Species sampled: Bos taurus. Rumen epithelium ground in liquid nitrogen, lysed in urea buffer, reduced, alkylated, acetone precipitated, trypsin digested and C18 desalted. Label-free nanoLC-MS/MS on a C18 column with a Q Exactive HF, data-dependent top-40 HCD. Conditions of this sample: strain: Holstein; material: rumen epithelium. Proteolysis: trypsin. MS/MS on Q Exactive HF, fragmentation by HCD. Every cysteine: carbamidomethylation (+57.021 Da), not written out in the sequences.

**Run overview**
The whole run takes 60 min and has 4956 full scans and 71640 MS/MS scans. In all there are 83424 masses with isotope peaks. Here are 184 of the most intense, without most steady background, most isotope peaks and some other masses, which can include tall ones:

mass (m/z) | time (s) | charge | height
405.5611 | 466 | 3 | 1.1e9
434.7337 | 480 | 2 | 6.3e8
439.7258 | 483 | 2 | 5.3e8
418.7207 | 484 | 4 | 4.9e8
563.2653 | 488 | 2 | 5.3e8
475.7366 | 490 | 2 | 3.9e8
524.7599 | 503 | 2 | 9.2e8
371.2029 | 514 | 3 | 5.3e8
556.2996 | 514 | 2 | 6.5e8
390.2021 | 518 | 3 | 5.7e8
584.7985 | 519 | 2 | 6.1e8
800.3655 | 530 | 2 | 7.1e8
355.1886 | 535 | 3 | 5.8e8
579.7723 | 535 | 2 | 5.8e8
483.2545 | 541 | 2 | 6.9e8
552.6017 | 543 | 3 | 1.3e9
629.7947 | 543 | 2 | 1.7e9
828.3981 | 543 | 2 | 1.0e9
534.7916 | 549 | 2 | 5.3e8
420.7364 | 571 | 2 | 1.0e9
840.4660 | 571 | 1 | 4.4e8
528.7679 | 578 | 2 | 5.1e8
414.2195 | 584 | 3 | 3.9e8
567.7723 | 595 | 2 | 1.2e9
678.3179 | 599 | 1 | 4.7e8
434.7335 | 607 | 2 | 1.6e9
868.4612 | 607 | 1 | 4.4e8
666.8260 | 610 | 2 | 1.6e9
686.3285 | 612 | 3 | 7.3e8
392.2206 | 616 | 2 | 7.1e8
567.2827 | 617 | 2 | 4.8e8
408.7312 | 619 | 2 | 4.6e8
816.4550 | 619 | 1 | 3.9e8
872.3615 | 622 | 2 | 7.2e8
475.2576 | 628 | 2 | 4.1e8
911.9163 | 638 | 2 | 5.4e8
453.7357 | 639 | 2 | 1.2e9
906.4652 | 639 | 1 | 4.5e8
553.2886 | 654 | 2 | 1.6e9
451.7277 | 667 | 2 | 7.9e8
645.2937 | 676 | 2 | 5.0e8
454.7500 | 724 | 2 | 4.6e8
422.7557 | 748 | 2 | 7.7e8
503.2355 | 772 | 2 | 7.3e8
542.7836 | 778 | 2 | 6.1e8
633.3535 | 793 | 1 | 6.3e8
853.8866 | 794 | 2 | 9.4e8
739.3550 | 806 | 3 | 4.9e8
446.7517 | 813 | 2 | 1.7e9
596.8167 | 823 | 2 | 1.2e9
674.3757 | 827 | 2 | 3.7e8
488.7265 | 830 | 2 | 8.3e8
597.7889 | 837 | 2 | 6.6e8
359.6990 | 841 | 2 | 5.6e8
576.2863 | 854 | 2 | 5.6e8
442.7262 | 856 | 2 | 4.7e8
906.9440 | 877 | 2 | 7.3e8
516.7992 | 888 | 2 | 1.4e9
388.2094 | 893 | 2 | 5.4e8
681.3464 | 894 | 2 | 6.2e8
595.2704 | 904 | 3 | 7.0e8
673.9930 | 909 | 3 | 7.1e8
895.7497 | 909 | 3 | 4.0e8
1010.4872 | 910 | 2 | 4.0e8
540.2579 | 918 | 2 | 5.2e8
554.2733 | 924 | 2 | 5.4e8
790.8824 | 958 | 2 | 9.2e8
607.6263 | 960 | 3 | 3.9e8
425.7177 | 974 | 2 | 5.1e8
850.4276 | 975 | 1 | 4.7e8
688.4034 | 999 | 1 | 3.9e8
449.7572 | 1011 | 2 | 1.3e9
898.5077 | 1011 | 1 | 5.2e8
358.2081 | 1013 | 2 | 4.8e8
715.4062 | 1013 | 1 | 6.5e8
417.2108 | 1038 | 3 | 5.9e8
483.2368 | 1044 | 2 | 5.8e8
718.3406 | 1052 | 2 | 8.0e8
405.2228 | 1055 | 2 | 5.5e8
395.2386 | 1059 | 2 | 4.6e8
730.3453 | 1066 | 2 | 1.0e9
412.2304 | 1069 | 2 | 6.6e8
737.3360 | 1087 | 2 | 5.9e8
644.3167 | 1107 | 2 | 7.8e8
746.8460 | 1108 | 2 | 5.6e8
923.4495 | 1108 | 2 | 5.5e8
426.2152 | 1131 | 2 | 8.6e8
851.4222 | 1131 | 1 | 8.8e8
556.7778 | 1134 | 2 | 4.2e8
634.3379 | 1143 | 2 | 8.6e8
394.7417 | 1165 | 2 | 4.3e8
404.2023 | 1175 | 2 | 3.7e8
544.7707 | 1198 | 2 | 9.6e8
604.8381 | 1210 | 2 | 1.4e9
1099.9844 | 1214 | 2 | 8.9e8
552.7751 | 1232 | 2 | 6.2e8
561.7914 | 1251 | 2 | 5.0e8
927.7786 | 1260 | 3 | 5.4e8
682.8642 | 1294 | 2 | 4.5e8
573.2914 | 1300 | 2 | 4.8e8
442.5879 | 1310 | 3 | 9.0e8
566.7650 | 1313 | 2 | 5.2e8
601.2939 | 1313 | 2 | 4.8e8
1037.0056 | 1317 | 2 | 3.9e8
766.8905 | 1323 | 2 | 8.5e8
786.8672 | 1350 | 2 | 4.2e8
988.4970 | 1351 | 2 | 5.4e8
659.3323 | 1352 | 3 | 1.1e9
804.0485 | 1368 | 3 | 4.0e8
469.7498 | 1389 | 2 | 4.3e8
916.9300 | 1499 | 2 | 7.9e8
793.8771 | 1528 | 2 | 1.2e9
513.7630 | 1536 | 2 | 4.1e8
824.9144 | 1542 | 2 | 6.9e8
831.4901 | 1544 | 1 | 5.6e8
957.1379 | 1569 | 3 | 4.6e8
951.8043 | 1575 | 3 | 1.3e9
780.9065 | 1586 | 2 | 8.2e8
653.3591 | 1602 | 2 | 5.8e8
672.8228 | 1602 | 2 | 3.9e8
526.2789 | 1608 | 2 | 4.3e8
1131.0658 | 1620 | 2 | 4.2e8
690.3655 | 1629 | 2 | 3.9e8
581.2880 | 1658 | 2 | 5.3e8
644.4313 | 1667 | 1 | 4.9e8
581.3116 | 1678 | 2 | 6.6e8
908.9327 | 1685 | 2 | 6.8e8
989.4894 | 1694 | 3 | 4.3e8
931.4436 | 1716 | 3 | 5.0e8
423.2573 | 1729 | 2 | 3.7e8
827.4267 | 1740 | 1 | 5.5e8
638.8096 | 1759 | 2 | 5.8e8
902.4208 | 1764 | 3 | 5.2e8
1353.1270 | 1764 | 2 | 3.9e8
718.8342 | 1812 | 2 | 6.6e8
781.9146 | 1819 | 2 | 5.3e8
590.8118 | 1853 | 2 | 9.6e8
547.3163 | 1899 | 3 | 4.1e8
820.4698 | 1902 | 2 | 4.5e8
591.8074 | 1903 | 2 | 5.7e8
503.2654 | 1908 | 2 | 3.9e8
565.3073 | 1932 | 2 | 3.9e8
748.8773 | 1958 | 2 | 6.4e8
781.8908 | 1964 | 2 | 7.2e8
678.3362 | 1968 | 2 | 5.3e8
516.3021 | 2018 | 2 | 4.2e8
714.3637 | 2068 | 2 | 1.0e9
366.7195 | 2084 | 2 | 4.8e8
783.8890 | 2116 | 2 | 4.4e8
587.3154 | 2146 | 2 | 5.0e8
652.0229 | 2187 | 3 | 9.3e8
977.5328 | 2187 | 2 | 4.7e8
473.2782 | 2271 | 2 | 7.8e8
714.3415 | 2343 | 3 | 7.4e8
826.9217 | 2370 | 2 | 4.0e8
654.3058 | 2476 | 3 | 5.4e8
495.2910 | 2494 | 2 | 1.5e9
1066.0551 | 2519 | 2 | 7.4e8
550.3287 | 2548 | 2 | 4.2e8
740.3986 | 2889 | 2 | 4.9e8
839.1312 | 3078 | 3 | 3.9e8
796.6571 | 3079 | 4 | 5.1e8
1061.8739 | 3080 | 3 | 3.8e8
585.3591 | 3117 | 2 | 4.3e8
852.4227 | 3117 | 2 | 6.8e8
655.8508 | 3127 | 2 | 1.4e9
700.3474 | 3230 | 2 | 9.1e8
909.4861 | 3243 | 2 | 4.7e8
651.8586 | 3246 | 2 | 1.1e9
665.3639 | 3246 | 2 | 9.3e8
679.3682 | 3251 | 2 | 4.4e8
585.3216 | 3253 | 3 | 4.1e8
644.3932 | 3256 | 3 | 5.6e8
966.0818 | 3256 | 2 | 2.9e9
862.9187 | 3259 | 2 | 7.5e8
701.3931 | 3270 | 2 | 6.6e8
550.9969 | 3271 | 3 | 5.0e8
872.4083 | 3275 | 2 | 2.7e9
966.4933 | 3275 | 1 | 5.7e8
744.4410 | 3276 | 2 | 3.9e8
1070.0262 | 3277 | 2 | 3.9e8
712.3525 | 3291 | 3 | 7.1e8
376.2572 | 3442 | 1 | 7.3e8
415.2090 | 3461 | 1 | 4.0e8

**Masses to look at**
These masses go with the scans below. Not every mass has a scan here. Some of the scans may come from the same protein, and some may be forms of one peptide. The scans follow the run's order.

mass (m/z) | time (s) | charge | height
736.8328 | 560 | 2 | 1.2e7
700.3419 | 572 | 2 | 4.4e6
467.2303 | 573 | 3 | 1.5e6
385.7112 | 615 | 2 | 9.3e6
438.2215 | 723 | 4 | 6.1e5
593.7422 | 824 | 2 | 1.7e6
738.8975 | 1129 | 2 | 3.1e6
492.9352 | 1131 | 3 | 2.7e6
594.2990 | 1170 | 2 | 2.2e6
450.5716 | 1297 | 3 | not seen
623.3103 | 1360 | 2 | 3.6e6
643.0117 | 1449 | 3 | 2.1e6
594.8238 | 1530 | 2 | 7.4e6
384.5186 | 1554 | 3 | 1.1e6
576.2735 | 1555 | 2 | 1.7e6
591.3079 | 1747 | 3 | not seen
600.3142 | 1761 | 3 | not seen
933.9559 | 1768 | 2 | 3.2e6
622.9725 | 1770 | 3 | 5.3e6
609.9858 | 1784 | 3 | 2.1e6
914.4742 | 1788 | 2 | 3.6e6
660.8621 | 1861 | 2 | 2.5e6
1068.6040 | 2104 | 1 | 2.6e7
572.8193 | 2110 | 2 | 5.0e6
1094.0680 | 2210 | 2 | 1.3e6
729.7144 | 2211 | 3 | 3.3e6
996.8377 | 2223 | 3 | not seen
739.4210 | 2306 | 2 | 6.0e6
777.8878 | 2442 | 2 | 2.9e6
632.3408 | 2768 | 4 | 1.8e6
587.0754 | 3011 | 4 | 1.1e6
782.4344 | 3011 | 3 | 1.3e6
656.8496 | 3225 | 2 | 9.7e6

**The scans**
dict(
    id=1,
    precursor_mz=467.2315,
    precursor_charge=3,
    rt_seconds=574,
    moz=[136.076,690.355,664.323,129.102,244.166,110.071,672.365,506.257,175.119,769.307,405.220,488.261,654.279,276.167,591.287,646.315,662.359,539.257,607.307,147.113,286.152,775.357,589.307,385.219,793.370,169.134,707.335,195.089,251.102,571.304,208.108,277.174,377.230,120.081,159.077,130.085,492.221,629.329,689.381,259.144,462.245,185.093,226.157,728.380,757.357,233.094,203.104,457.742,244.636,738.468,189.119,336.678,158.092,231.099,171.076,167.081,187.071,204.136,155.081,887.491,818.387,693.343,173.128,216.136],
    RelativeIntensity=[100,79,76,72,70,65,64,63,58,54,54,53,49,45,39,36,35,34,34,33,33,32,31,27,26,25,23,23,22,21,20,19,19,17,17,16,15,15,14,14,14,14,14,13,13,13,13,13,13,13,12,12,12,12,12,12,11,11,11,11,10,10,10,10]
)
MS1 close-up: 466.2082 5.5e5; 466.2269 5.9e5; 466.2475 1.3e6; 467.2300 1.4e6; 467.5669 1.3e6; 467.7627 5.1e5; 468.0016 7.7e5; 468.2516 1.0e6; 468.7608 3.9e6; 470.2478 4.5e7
Best hit: HGPLTTEGTTETR (0.99)
Protein: Tenascin XB (TNXB, A0AAA9RSG2)
Peak identities:
  110.071 immonium H
  158.092 y1-17
  175.119 y1
  195.089 b2
  244.636 b5-18^2
  259.144 y2-17
  276.167 y2
  377.230 a4
  405.220 b4
  488.261 b5-18
  506.257 y4
  589.307 b6-18
  607.307 y5
  646.315 y6-18
  664.323 y6
  775.357 y7-18
  793.370 b8

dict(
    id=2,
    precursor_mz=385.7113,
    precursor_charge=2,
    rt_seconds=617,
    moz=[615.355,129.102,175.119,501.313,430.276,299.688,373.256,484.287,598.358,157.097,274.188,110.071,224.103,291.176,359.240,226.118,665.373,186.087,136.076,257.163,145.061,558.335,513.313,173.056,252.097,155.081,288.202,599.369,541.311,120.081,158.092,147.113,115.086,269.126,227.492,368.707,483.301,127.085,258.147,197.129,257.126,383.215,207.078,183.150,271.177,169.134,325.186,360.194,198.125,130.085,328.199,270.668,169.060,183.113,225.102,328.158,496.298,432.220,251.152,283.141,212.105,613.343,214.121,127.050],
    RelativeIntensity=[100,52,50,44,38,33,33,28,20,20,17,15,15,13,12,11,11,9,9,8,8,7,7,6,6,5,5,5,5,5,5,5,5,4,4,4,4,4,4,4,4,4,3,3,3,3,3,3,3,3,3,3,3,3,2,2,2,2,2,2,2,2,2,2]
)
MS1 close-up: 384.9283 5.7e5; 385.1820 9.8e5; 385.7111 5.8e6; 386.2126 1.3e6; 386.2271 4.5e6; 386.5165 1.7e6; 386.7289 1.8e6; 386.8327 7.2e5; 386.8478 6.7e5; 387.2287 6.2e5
Best hit: DGPQVVR (0.99)
Protein: Tenascin XB (TNXB, A0AAA9RSG2)
Peak identities:
  145.061 a2
  158.092 y1-17
  173.056 b2
  175.119 y1
  252.097 b3-18
  257.163 y2-17
  274.188 y2
  283.141 int(GPQ)
  291.176 y5-17^2
  299.688 y5^2
  325.186 int(PQV)
  328.199 y6^2
  373.256 y3
  483.301 y4-18
  484.287 y4-17
  501.313 y4

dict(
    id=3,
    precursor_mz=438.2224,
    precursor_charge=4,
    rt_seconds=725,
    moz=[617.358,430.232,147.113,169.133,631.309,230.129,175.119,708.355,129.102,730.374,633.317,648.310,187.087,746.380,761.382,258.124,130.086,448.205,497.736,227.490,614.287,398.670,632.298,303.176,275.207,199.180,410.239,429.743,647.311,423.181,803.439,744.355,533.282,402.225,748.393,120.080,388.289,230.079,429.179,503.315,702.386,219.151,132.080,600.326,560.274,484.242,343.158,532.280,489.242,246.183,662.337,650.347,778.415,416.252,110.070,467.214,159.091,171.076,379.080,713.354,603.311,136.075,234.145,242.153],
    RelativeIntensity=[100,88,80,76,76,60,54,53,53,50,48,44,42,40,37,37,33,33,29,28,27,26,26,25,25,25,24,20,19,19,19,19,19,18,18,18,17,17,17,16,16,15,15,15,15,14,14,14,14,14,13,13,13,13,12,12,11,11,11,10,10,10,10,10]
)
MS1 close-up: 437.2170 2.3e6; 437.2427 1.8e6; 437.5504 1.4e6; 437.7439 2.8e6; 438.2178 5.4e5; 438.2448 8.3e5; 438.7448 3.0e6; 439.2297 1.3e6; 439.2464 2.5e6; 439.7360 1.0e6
Best hit: DRDGQSHVVPVAADQR (0.90)
Protein: Tenascin XB (TNXB, A0AAA9RSG2)
Peak identities:
  110.070 immonium H
  175.119 y1
  303.176 y2
  398.670 b7^2
  448.205 b8^2
  489.242 y4
  497.736 b9^2
  560.274 y5
  631.309 b12^2
Probable second peptide in the scan: AWNDIKK/2 at m/z 437.74, with y1 147.113, b2 258.124, y2 275.207, y3 388.289, y4 503.315, y5 617.358, y6 803.439

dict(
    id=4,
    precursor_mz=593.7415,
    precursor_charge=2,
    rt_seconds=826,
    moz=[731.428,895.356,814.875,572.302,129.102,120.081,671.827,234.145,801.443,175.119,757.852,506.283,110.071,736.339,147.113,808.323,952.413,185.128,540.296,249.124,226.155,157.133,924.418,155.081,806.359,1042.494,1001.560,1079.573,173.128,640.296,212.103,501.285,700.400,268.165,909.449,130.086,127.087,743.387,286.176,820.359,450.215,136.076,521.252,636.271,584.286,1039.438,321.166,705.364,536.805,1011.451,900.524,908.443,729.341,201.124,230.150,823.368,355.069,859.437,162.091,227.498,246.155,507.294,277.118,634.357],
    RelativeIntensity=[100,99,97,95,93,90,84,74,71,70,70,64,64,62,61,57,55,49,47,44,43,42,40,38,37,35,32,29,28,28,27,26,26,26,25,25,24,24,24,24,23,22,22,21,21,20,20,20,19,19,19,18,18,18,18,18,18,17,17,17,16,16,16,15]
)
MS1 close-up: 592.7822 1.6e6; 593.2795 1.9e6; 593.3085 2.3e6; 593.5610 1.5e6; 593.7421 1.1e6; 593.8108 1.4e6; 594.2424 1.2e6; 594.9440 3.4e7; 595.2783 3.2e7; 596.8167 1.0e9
Best hit: SGFSGDDCSVR (0.90)
Protein: Tenascin XB (TNXB, A0AAA9RSG2)
Peak identities:
  120.081 immonium F
  175.119 y1
  521.252 y4
  636.271 y5
  808.323 y7
  895.356 y8
Probable second peptide in the scan: RFPGYDSESK/2 at m/z 593.28, with y1 147.113, y2 234.145, y4 450.215, b6 736.339, b7 823.368, b8 952.413

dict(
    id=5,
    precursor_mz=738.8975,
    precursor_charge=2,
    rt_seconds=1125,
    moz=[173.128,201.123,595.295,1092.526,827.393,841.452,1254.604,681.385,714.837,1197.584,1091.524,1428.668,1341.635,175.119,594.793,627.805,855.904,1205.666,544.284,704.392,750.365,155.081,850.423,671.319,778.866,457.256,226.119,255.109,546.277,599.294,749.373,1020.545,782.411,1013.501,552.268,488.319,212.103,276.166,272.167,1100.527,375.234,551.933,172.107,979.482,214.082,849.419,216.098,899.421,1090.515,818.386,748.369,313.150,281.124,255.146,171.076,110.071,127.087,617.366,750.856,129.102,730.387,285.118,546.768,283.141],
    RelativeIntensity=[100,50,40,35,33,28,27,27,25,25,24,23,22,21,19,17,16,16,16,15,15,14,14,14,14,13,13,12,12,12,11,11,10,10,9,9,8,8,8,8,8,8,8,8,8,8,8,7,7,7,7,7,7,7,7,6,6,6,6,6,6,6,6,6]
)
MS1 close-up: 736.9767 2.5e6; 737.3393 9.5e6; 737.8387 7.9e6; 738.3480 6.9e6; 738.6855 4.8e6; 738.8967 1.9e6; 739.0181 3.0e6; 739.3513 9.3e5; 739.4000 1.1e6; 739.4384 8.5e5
Best hit: DRPQVVPVEGPQR (0.90)
Protein: Tenascin XB (TNXB, A0AAA9RSG2)
Peak identities:
  175.119 y1
  255.109 b2-17
  457.256 y4
  681.385 y12^2
  730.387 prec-17^2
  782.411 y7
  1020.545 b9
  1205.666 y11

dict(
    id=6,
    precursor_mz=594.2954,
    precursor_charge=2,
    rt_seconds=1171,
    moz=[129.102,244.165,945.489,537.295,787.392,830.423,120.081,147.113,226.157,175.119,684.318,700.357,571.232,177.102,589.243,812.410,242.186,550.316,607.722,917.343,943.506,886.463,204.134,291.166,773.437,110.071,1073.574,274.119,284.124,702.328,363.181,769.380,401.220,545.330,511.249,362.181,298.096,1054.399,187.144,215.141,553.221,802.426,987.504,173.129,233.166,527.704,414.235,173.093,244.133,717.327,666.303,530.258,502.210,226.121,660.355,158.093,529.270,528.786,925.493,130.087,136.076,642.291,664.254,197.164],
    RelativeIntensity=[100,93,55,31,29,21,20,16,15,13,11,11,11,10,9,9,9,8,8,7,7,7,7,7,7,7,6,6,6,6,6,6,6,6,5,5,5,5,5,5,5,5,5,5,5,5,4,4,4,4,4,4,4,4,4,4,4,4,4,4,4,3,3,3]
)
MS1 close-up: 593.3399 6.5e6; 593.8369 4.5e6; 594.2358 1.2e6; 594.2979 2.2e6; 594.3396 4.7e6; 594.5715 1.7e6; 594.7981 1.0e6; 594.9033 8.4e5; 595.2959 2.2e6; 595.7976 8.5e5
Best hit: EATVSGLEPER (0.90)
Protein: Tenascin XB (TNXB, A0AAA9RSG2)
Peak identities:
  158.093 y1-17
  173.093 a2
  175.119 y1
  284.124 b3-18
  401.220 y3
  530.258 y4
  700.357 y6
  769.380 b8-18
  787.392 b8
  886.463 y8
  987.504 y9

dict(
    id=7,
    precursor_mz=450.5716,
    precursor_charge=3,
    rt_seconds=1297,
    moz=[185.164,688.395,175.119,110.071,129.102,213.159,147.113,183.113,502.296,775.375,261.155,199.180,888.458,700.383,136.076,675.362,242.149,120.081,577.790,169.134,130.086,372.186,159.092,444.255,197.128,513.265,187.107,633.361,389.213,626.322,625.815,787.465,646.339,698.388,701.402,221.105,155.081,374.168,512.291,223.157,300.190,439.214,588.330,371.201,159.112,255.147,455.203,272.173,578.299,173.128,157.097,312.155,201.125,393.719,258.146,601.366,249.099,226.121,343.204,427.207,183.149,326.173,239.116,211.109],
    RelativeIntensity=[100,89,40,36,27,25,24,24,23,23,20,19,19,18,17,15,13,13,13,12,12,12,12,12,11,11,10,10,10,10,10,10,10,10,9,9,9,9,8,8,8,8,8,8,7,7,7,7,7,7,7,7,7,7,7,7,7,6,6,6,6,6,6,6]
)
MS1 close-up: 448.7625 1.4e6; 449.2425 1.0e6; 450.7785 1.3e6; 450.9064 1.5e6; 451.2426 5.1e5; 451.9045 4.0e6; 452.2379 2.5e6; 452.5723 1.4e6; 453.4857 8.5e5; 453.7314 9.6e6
Best hit: VGPAHIEAMTAPR (0.99)
Protein: Tenascin XB (TNXB, A0AAA9RSG2)
Peak identities:
  110.071 immonium H
  129.102 a2
  157.097 b2
  175.119 y1
  255.147 y2-17
  272.173 y2
  343.204 y3
  444.255 y4
  513.265 y9^2
  625.815 y12^2
  626.322 y12^2 M+1
  646.339 y6
  775.375 y7
  888.458 y8

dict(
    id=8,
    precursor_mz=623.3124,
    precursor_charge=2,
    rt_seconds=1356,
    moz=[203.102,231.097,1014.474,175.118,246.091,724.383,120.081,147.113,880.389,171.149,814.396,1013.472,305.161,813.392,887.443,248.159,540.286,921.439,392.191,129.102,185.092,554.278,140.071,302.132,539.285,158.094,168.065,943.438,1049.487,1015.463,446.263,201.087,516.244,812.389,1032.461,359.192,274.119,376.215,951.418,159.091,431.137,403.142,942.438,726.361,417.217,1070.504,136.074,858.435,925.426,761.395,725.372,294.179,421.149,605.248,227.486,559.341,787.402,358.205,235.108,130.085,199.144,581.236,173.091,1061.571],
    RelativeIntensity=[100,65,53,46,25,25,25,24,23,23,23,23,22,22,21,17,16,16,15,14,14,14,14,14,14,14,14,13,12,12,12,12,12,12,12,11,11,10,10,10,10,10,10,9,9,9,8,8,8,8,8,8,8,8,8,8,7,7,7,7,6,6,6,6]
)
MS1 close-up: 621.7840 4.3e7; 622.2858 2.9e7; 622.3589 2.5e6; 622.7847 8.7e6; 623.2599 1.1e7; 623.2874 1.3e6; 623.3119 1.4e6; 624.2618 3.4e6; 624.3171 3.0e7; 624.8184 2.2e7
Best hit: MNLYGLHGGQR (0.99)
Protein: Tenascin XB (TNXB, A0AAA9RSG2)
Peak identities:
  136.074 immonium Y
  158.094 y1-17
  175.118 y1
  246.091 b2
  417.217 y4
  554.278 y5
  724.383 y7
  887.443 y8
  925.426 b9-18
  943.438 b9
Probable second peptide in the scan: TEAESWYQTK/2 at m/z 621.79, with y1 147.113, b2 231.097, y2 248.159, b3 302.132, y3 376.215, y4 539.285, y6 812.389

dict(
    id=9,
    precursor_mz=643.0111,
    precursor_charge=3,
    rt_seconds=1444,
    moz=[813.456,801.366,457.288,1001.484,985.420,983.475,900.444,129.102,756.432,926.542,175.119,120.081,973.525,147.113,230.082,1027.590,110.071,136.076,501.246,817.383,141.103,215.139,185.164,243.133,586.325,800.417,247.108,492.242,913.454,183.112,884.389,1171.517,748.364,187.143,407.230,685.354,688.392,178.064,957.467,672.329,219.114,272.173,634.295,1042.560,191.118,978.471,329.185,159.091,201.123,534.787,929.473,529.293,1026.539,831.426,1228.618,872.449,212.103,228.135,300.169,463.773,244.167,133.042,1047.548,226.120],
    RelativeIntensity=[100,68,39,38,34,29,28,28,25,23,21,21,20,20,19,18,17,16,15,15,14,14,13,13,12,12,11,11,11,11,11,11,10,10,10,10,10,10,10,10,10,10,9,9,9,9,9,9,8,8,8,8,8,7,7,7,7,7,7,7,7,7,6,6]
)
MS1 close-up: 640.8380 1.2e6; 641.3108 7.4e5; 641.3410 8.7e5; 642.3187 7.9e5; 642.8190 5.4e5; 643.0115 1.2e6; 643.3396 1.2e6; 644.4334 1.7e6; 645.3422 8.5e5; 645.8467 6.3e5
Best hit: VRGEETEVTIGGLEPGRK (0.99)
Protein: Tenascin XB (TNXB, A0AAA9RSG2)
Peak identities:
  120.081 b2-17^2
  129.102 y1-18
  147.113 y1
  183.112 int(VT-18)
  187.143 int(TI-28)
  201.123 int(VT)
  215.139 int(TI)
  228.135 int(IGG)
  243.133 int(LE)
  407.230 y8^2
  457.288 y4
  463.773 y9^2
  492.242 b9-18^2
  501.246 b9^2
  586.325 y5
  672.329 b6
  756.432 y7
  801.366 b7
  813.456 y8
  872.449 a8
  900.444 b8
  926.542 y9
  983.475 b9-18
  1001.484 b9
  1027.590 y10
  1228.618 b12

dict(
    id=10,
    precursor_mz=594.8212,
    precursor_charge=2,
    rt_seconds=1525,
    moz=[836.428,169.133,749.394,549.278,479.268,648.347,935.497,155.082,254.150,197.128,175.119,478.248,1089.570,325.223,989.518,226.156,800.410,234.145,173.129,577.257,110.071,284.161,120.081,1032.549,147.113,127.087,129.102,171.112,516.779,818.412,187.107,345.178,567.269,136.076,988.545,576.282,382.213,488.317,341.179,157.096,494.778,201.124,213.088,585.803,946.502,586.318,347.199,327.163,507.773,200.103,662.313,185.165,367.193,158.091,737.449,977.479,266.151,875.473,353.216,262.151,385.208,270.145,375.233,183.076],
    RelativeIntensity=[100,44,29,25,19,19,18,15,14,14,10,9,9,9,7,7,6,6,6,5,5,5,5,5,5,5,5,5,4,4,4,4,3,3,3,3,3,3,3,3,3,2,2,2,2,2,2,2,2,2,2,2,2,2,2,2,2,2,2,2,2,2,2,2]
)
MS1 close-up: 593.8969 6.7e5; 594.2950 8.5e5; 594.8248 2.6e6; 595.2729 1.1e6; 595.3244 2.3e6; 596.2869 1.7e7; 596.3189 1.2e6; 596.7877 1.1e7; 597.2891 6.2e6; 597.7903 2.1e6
Best hit: VGPVSTVAMTAR (0.99)
Protein: Tenascin XB (TNXB, A0AAA9RSG2)
Peak identities:
  127.087 int(GP-28)
  129.102 a2
  155.082 int(GP)
  157.096 b2
  158.091 y1-17
  169.133 int(PV-28)
  171.112 int(VA)
  173.129 int(TV-28)
  175.119 y1
  187.107 int(VS)
  197.128 int(PV)
  201.124 int(TV)
  226.156 a3
  254.150 b3
  266.151 int(PVS-18)
  284.161 int(PVS)
  325.223 a4
  341.179 int(GPVS)
  347.199 y3
  353.216 b4
  385.208 int(PVST)
  478.248 y4
  507.773 y10-18^2
  516.779 y10^2
  549.278 y5
  586.318 prec-17^2
  648.347 y6
  749.394 y7
  818.412 y8-18
  836.428 y8
  935.497 y9
  1032.549 y10
  1089.570 y11

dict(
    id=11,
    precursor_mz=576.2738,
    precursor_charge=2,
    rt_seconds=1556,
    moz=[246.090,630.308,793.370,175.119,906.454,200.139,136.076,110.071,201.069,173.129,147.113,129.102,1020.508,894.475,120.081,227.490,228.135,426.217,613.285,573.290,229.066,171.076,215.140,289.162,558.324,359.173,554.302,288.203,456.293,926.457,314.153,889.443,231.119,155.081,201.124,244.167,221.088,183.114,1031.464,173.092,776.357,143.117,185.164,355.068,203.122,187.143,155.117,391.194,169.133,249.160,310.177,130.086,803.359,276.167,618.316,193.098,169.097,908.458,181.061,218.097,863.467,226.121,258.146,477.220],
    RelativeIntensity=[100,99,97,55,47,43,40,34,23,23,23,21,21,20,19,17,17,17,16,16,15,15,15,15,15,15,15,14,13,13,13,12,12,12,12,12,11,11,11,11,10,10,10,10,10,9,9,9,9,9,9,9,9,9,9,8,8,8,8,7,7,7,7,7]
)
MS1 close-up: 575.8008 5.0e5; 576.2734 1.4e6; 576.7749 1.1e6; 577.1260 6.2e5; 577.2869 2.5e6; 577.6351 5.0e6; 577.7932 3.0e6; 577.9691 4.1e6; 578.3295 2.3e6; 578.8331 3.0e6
Best hit: MNLYGFHNR (0.99)
Protein: a variant or close relative of Tenascin XB (TNXB, A0AAA9RSG2)
Peak identities:
  110.071 immonium H
  120.081 immonium F
  136.076 immonium Y
  175.119 y1
  200.139 int(NL-28)
  218.097 a2
  228.135 int(NL)
  229.066 b2-17
  246.090 b2
  289.162 y2
  359.173 b3
  391.194 int(NLY)
  426.217 y3
  573.290 y4
  613.285 y5-17
  630.308 y5
  793.370 y6
  906.454 y7
  1020.508 y8

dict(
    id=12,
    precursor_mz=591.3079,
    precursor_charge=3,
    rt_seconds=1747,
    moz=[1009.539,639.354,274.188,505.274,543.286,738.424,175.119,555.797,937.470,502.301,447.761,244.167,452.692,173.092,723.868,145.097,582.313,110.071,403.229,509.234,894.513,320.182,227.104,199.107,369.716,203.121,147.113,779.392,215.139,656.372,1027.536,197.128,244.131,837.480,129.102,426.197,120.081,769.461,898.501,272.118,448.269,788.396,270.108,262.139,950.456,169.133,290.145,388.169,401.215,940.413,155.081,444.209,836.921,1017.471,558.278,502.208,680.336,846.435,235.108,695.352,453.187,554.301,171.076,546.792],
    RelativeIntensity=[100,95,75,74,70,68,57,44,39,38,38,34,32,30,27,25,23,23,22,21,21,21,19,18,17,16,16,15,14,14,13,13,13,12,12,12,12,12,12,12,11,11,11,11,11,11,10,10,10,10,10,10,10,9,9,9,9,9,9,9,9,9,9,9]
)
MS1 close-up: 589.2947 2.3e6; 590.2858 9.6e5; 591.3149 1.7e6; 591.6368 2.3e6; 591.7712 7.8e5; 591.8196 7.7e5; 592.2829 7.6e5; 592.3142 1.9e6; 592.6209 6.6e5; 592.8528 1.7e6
Best hit: VPEGPGAHEELLPGDVR (0.90)
Protein: Tenascin XB (TNXB, A0AAA9RSG2)
Peak identities:
  110.071 immonium H
  155.081 int(GP)
  169.133 a2
  175.119 y1
  197.128 b2
  199.107 int(PE-28)
  227.104 int(PE)
  270.108 int(PGD)
  274.188 y2
  320.182 y6-17^2
  505.274 y9-18^2
  509.234 int(HEEL)
  543.286 y5
  558.278 y16^3
  639.354 y6-17
  656.372 y6
  695.352 y13^2
  723.868 y14^2
  769.461 y7
  779.392 y15-18^2
  788.396 y15^2
  836.921 y16^2
  898.501 y8
  1009.539 y9-18
  1027.536 y9

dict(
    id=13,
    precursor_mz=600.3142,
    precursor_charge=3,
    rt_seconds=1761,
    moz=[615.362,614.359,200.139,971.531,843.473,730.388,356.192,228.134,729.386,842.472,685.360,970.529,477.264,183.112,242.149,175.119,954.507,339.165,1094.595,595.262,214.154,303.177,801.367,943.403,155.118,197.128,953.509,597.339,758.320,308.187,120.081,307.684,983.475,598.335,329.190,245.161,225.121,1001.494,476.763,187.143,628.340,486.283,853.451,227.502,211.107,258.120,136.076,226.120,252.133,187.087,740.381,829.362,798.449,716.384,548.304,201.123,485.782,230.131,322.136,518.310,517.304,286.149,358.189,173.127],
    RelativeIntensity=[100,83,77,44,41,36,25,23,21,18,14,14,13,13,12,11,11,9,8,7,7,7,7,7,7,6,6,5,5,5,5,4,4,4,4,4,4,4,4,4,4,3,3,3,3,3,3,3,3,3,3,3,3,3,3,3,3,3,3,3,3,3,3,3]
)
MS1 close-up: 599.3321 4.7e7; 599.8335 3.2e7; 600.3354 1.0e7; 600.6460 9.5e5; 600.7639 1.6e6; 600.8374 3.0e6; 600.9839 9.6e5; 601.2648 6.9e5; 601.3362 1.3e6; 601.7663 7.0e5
Against scan 9, this peptide measures about 128.09 Da lighter. The peaks in common include that scan's b7 and b9. Shifted by that mass: that scan's y4 to 329.190 (y3 here), y7 to 628.340 (y6 here), y8 to 685.360 (y7 here), y9 to 798.449 (y8 here).
Best hit: VRGEETEVTIGGLEPGR (0.90)
Protein: Tenascin XB (TNXB, A0AAA9RSG2)
Peak identities:
  120.081 b2-17^2
  175.119 y1
  286.149 b5^2
  329.190 y3
  628.340 y6
  685.360 y7
  798.449 y8
  801.367 b7
  983.475 b9-18
  1001.494 b9

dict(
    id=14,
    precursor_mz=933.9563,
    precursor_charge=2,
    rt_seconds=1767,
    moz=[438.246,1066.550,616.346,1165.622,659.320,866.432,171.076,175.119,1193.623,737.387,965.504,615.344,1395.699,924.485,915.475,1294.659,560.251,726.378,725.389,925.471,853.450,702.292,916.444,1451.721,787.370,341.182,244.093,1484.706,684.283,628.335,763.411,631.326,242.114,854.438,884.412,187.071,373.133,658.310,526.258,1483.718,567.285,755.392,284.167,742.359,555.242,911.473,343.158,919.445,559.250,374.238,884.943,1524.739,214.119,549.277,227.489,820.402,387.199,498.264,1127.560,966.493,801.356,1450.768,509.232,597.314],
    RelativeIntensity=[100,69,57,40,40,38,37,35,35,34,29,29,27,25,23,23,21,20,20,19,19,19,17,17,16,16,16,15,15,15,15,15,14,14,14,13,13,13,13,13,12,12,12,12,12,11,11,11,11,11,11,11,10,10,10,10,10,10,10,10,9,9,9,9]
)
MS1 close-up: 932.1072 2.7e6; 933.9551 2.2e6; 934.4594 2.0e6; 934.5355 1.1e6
Best hit: VGGEETEVTVEGLEPGHK (0.99)
Protein: Tenascin XB (TNXB, A0AAA9RSG2)
Peak identities:
  214.119 b3
  244.093 int(GGE)
  284.167 y2
  343.158 b4
  373.133 int(GGEE)
  438.246 y4
  549.277 y5-18
  555.242 b6-18
  567.285 y5
  684.283 b7-18
  702.292 b7
  737.387 y7
  801.356 b8
  866.432 y8
  884.412 y17^2
  965.504 y9
  1066.550 y10
  1165.622 y11
  1294.659 y12
  1395.699 y13
  1524.739 y14

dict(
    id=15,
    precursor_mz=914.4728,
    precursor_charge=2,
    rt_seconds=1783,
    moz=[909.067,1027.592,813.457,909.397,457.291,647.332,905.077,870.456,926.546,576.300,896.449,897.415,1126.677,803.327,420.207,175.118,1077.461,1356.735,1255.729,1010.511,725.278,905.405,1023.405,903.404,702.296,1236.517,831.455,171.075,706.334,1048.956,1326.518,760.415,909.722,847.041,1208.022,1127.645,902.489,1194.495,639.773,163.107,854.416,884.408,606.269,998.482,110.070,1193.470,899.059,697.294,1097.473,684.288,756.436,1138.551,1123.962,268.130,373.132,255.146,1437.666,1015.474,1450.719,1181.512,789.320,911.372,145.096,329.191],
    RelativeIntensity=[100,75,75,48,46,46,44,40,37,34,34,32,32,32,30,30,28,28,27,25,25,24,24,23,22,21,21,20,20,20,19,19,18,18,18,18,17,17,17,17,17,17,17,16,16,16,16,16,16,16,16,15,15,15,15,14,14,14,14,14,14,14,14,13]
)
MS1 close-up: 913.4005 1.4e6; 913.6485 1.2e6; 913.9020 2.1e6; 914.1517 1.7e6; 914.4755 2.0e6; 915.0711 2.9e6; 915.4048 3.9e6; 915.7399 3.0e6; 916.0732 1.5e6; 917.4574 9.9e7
Best hit: VGGEETEVTIGGLEPGRK (0.90)
Protein: Tenascin XB (TNXB, A0AAA9RSG2)
Peak identities:
  457.291 y4
  684.288 b7-18
  702.296 b7
  756.436 y7
  813.457 y8
  884.408 b9-18
  926.546 y9
  1027.592 y10
  1126.677 y11
  1356.735 y13
  1450.719 b15-18

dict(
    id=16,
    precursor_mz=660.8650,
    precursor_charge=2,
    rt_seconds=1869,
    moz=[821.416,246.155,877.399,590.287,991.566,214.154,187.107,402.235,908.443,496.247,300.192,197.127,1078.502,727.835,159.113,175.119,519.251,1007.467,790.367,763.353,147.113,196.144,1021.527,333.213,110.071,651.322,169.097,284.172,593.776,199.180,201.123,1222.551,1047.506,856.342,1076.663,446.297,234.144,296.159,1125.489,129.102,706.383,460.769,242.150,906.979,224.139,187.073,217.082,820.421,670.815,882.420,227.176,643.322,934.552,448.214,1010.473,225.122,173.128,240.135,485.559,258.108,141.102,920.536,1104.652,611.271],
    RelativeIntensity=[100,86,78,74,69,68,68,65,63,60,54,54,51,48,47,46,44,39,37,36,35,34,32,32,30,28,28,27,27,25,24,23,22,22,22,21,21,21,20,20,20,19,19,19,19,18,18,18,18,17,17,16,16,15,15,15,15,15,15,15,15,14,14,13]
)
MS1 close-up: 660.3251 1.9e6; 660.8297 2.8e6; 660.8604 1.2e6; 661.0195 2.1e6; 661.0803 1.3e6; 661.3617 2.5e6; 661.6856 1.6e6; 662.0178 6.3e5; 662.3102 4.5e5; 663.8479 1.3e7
Best hit: SVIISPLDPDHK (0.99)
Protein: Tenascin XB (TNXB, A0AAA9RSG2)
Peak identities:
  110.071 immonium H
  129.102 y1-18
  147.113 y1
  159.113 a2
  169.097 b2-18
  187.107 b2
  284.172 y2
  300.192 b3
  496.247 y4
  611.271 y5
  821.416 y7
  908.443 y8
  1021.527 y9
Probable second peptide in the scan: APAIRPGGTLGLSEAAASDAR/3 at m/z 661.02, with y1 175.119, b3 240.135, y2 246.155, y4 448.214, y5 519.251, y6 590.287, y8 790.367, y9 877.399, b11 991.566, y11 1047.506, b12 1104.652

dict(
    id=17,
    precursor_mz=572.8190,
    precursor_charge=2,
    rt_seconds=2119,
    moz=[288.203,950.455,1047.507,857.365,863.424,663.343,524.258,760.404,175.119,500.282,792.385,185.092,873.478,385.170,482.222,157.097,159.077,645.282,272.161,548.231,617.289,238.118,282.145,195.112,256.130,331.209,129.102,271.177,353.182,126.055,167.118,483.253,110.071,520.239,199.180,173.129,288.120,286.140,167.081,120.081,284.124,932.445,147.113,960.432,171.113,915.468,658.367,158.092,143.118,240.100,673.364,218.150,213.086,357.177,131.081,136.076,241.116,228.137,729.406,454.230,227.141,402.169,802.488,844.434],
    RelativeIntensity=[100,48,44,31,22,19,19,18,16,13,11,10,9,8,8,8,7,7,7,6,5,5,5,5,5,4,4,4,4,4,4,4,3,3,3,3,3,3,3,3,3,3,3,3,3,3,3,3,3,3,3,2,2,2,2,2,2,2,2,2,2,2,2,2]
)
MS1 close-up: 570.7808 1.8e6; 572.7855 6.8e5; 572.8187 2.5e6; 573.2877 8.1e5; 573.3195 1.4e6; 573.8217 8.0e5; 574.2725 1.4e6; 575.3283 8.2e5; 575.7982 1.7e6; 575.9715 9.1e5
Best hit: SALISNLDVGR (0.90)
Protein: Tenascin XB (TNXB, A0AAA9RSG2)
Peak identities:
  131.081 a2
  158.092 y1-17
  159.077 b2
  175.119 y1
  272.161 b3
  331.209 y3
  673.364 y6
  873.478 y8

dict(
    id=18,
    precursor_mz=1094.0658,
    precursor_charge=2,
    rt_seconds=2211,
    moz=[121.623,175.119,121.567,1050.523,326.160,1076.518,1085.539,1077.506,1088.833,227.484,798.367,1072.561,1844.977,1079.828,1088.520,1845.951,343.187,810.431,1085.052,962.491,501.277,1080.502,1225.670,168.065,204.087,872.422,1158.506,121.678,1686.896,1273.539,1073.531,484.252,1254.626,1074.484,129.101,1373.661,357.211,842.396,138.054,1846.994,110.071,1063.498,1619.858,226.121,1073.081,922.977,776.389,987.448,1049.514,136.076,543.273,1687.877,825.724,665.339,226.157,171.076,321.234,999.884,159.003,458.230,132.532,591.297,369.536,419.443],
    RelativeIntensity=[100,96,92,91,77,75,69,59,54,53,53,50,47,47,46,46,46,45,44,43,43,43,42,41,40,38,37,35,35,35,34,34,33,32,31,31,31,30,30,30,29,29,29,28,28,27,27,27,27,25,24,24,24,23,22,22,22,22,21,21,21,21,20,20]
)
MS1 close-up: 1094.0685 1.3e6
Best hit: WRPQPPAEGPAGELTVPGTAR (0.90)
Protein: Tenascin XB (TNXB, A0AAA9RSG2)
Peak identities:
  175.119 y1
  226.121 int(GPA)
  326.160 b2-17
  343.187 b2
  484.252 y5-17
  501.277 y5
  665.339 b5
  810.431 y17^2
  922.977 y19^2
  962.491 b8
  1085.052 prec-18^2
  1085.539 prec-17^2
  1225.670 y13
  1373.661 b13
  1619.858 y17
  1844.977 y19

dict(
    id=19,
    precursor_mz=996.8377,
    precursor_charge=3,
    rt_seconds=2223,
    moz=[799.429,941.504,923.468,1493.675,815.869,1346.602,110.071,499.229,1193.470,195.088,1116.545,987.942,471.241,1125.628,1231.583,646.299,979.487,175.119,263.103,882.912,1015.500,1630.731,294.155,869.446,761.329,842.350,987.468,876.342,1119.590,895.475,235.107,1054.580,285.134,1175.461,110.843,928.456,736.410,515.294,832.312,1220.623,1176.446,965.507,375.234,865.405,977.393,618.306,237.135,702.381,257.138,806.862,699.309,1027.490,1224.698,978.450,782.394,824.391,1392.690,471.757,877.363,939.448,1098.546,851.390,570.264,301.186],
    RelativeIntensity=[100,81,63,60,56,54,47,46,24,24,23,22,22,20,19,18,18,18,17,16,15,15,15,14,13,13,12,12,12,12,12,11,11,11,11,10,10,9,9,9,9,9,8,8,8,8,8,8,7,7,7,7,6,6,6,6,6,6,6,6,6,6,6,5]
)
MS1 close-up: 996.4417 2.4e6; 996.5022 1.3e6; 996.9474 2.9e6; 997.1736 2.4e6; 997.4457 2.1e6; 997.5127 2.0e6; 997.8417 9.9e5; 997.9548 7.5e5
Best hit: DAQGRPQAVPVTGDENEVAIPSLEPDRK (0.90)
Protein: a variant or close relative of Tenascin XB (TNXB, A0AAA9RSG2)
Peak identities:
  515.294 y4
  824.391 b8
  882.912 b17^2
  895.475 a9
  923.468 b9
  941.504 y8
  1015.500 b20-18^2
  1054.580 y9
  1116.545 b22^2
  1119.590 b11
  1125.628 y10
  1220.623 b12
  1224.698 y11
  1392.690 b14
Probable second peptide in the scan: DFVHFDDTSEPPTETVR/2 at m/z 996.45, with y1 175.119, b2 263.103, y3 375.234, b4 499.229, b5 646.299, y6 702.381, b6 761.329, y7 799.429, b8 977.393, b10 1193.470, y11 1231.583, y12 1346.602, y13 1493.675, y14 1630.731

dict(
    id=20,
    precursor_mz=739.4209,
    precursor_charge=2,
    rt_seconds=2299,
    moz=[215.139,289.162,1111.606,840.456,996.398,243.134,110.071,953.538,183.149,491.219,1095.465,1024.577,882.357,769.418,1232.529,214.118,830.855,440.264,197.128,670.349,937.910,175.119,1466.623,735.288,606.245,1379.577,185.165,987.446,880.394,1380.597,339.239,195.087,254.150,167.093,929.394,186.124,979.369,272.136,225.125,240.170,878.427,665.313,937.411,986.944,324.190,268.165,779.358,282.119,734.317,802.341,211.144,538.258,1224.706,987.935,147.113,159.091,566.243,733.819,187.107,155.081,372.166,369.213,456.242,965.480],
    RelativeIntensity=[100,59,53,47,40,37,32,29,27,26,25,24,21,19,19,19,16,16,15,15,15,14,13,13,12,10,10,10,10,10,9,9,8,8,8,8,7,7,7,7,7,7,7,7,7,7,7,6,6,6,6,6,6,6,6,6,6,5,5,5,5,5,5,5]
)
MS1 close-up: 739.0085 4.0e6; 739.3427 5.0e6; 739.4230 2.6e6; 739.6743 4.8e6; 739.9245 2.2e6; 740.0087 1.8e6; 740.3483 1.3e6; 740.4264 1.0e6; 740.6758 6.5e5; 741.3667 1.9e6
Best hit: VGPISAIAVTEPAPR (0.99)
Protein: Tenascin XB (TNXB, A0AAA9RSG2)
Peak identities:
  175.119 y1
  254.150 b3
  268.165 int(GPI)
  369.213 int(PISA)
  440.264 y4
  670.349 y6
  769.418 y7
  840.456 y8
  953.538 y9
  1024.577 y10
  1111.606 y11
  1224.706 y12
Probable second peptide in the scan: EIVNVGHSFHVNFEDSDNR/3 at m/z 739.01, with b2 243.134, y2 289.162, b4 456.242, y4 491.219, y5 606.245, y6 735.288, y7 882.357, y8 996.398, y9 1095.465, y10 1232.529, y12 1466.623

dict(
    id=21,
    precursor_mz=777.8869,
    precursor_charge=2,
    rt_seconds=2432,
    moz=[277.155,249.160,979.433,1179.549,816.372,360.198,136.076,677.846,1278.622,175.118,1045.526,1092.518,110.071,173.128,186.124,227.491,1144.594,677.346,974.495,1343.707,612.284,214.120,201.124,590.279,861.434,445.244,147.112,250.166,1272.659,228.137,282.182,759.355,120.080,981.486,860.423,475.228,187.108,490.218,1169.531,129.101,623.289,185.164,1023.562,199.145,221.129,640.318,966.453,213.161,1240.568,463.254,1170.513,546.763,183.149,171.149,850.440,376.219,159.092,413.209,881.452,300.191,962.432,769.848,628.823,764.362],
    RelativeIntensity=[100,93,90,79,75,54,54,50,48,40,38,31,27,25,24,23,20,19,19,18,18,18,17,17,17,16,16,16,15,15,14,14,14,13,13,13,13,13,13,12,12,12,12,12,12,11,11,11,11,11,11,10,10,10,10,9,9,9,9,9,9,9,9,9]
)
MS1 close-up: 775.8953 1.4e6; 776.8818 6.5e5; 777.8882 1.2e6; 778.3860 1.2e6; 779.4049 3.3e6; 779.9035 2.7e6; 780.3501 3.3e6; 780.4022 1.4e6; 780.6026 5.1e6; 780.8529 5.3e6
Best hit: YLVSLYGFHDGQR (0.99)
Protein: Tenascin XB (TNXB, A0AAA9RSG2)
Peak identities:
  110.071 immonium H
  120.080 immonium F
  136.076 immonium Y
  173.128 int(SL-28)
  175.118 y1
  185.164 int(LV-28)
  187.108 int(VS)
  201.124 int(SL)
  213.161 int(LV)
  249.160 a2
  277.155 b2
  282.182 int(LVS-18)
  300.191 int(LVS)
  360.198 y3
  376.219 b3
  445.244 b4-18
  463.254 b4
  475.228 y4
  490.218 y8^2
  546.763 y9^2
  590.279 y10^2
  612.284 y5
  759.355 y6
  816.372 y7
  979.433 y8
  1092.518 y9
  1179.549 y10
  1278.622 y11

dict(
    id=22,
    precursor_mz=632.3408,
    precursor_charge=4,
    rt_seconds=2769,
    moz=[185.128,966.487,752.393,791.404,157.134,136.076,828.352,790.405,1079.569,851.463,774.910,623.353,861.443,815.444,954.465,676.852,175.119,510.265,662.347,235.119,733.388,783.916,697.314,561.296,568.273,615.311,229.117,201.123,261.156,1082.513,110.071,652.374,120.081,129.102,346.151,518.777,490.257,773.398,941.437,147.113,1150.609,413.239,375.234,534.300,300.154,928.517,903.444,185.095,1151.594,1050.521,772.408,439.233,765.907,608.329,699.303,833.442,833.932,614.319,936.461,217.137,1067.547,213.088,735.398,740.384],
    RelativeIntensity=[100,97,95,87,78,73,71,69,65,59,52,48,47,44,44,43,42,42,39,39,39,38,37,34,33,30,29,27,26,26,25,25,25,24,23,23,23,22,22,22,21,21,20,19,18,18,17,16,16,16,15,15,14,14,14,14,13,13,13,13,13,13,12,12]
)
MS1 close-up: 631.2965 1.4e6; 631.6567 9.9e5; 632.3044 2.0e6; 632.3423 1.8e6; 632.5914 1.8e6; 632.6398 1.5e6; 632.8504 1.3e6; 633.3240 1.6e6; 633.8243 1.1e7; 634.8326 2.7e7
Best hit: HPEPPERPLLGELTVAGATADSLR (0.90)
Protein: Tenascin XB (TNXB, A0AAA9RSG2)
Peak identities:
  110.071 immonium H
  175.119 y1
  235.119 b2
  300.154 int(LGE)
  346.151 b3-18
  375.234 y3
  413.239 int(LLGE)
  490.257 y4
  561.296 y5
  662.347 y6
  676.852 b12^2
  733.388 y7
  774.910 b14-18^2
  783.916 b14^2
  790.405 y8
  861.443 y9
  1067.547 b21-18^2

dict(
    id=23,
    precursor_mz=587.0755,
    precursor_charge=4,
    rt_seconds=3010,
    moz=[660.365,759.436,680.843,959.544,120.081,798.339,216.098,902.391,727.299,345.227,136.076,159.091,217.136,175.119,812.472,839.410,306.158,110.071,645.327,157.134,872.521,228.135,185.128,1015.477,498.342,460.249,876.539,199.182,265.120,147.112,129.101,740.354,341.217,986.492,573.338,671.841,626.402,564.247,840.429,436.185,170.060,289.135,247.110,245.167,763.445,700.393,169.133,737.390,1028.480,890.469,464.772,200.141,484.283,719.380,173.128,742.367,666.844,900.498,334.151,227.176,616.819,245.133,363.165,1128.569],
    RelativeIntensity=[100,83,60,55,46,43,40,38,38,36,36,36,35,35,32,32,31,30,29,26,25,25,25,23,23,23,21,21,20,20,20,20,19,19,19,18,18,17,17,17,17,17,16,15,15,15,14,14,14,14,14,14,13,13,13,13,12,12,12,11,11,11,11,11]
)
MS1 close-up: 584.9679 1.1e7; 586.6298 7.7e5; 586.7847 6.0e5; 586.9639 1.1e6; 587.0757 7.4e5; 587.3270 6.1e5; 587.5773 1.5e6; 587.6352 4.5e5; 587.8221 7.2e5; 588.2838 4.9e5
Best hit: HPKPEVLGTSADGALLVSLDGLR (0.99)
Protein: Tenascin XB (TNXB, A0AAA9RSG2)
Peak identities:
  110.071 immonium H
  175.119 y1
  345.227 y3
  460.249 y4
  573.338 y5
  616.819 b12^2
  645.327 b13^2
  660.365 y6
  671.841 b14-18^2
  680.843 b14^2
  737.390 b15^2
  759.436 y7
  872.521 y8
  959.544 b9

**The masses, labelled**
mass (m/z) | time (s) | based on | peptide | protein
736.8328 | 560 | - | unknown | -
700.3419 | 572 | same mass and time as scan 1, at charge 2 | HGPLTTEGTTETR | TNXB
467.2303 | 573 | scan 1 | HGPLTTEGTTETR | TNXB
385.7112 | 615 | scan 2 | DGPQVVR | TNXB
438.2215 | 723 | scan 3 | DRDGQSHVVPVAADQR | TNXB
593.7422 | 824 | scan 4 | SGFSGDDCSVR | TNXB
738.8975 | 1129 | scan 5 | DRPQVVPVEGPQR | TNXB
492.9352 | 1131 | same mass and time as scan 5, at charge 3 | DRPQVVPVEGPQR | TNXB
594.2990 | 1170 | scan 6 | EATVSGLEPER | TNXB
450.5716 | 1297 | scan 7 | VGPAHIEAMTAPR | TNXB
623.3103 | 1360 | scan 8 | MNLYGLHGGQR | TNXB
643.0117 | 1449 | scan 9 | VRGEETEVTIGGLEPGRK | TNXB
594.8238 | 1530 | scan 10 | VGPVSTVAMTAR | TNXB
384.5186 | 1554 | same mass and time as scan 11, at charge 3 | MNLYGFHNR | a variant or close relative of TNXB
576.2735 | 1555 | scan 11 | MNLYGFHNR | a variant or close relative of TNXB
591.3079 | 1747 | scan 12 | VPEGPGAHEELLPGDVR | TNXB
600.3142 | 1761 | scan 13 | VRGEETEVTIGGLEPGR | TNXB
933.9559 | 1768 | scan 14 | VGGEETEVTVEGLEPGHK | TNXB
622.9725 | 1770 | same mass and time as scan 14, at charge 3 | VGGEETEVTVEGLEPGHK | TNXB
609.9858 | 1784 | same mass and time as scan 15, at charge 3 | VGGEETEVTIGGLEPGRK | TNXB
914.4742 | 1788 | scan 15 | VGGEETEVTIGGLEPGRK | TNXB
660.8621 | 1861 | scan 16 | SVIISPLDPDHK | TNXB
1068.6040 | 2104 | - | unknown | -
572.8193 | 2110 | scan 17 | SALISNLDVGR | TNXB
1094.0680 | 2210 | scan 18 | WRPQPPAEGPAGELTVPGTAR | TNXB
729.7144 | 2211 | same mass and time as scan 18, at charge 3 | WRPQPPAEGPAGELTVPGTAR | TNXB
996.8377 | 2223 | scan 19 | DAQGRPQAVPVTGDENEVAIPSLEPDRK | a variant or close relative of TNXB
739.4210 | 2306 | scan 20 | VGPISAIAVTEPAPR | TNXB
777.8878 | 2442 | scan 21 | YLVSLYGFHDGQR | TNXB
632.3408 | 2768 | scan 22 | HPEPPERPLLGELTVAGATADSLR | TNXB
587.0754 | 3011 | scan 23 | HPKPEVLGTSADGALLVSLDGLR | TNXB
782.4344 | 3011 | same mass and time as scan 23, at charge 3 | HPKPEVLGTSADGALLVSLDGLR | TNXB
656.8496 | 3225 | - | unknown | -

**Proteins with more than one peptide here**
- Scans 1, 2, 3, 4, 5, 6, 7, 8, 9, 10, 11, 12, 13, 14, 15, 16, 17, 18, 19, 20, 21, 22 and 23: 23 peptides of Tenascin XB (TNXB, A0AAA9RSG2) or of its close relatives.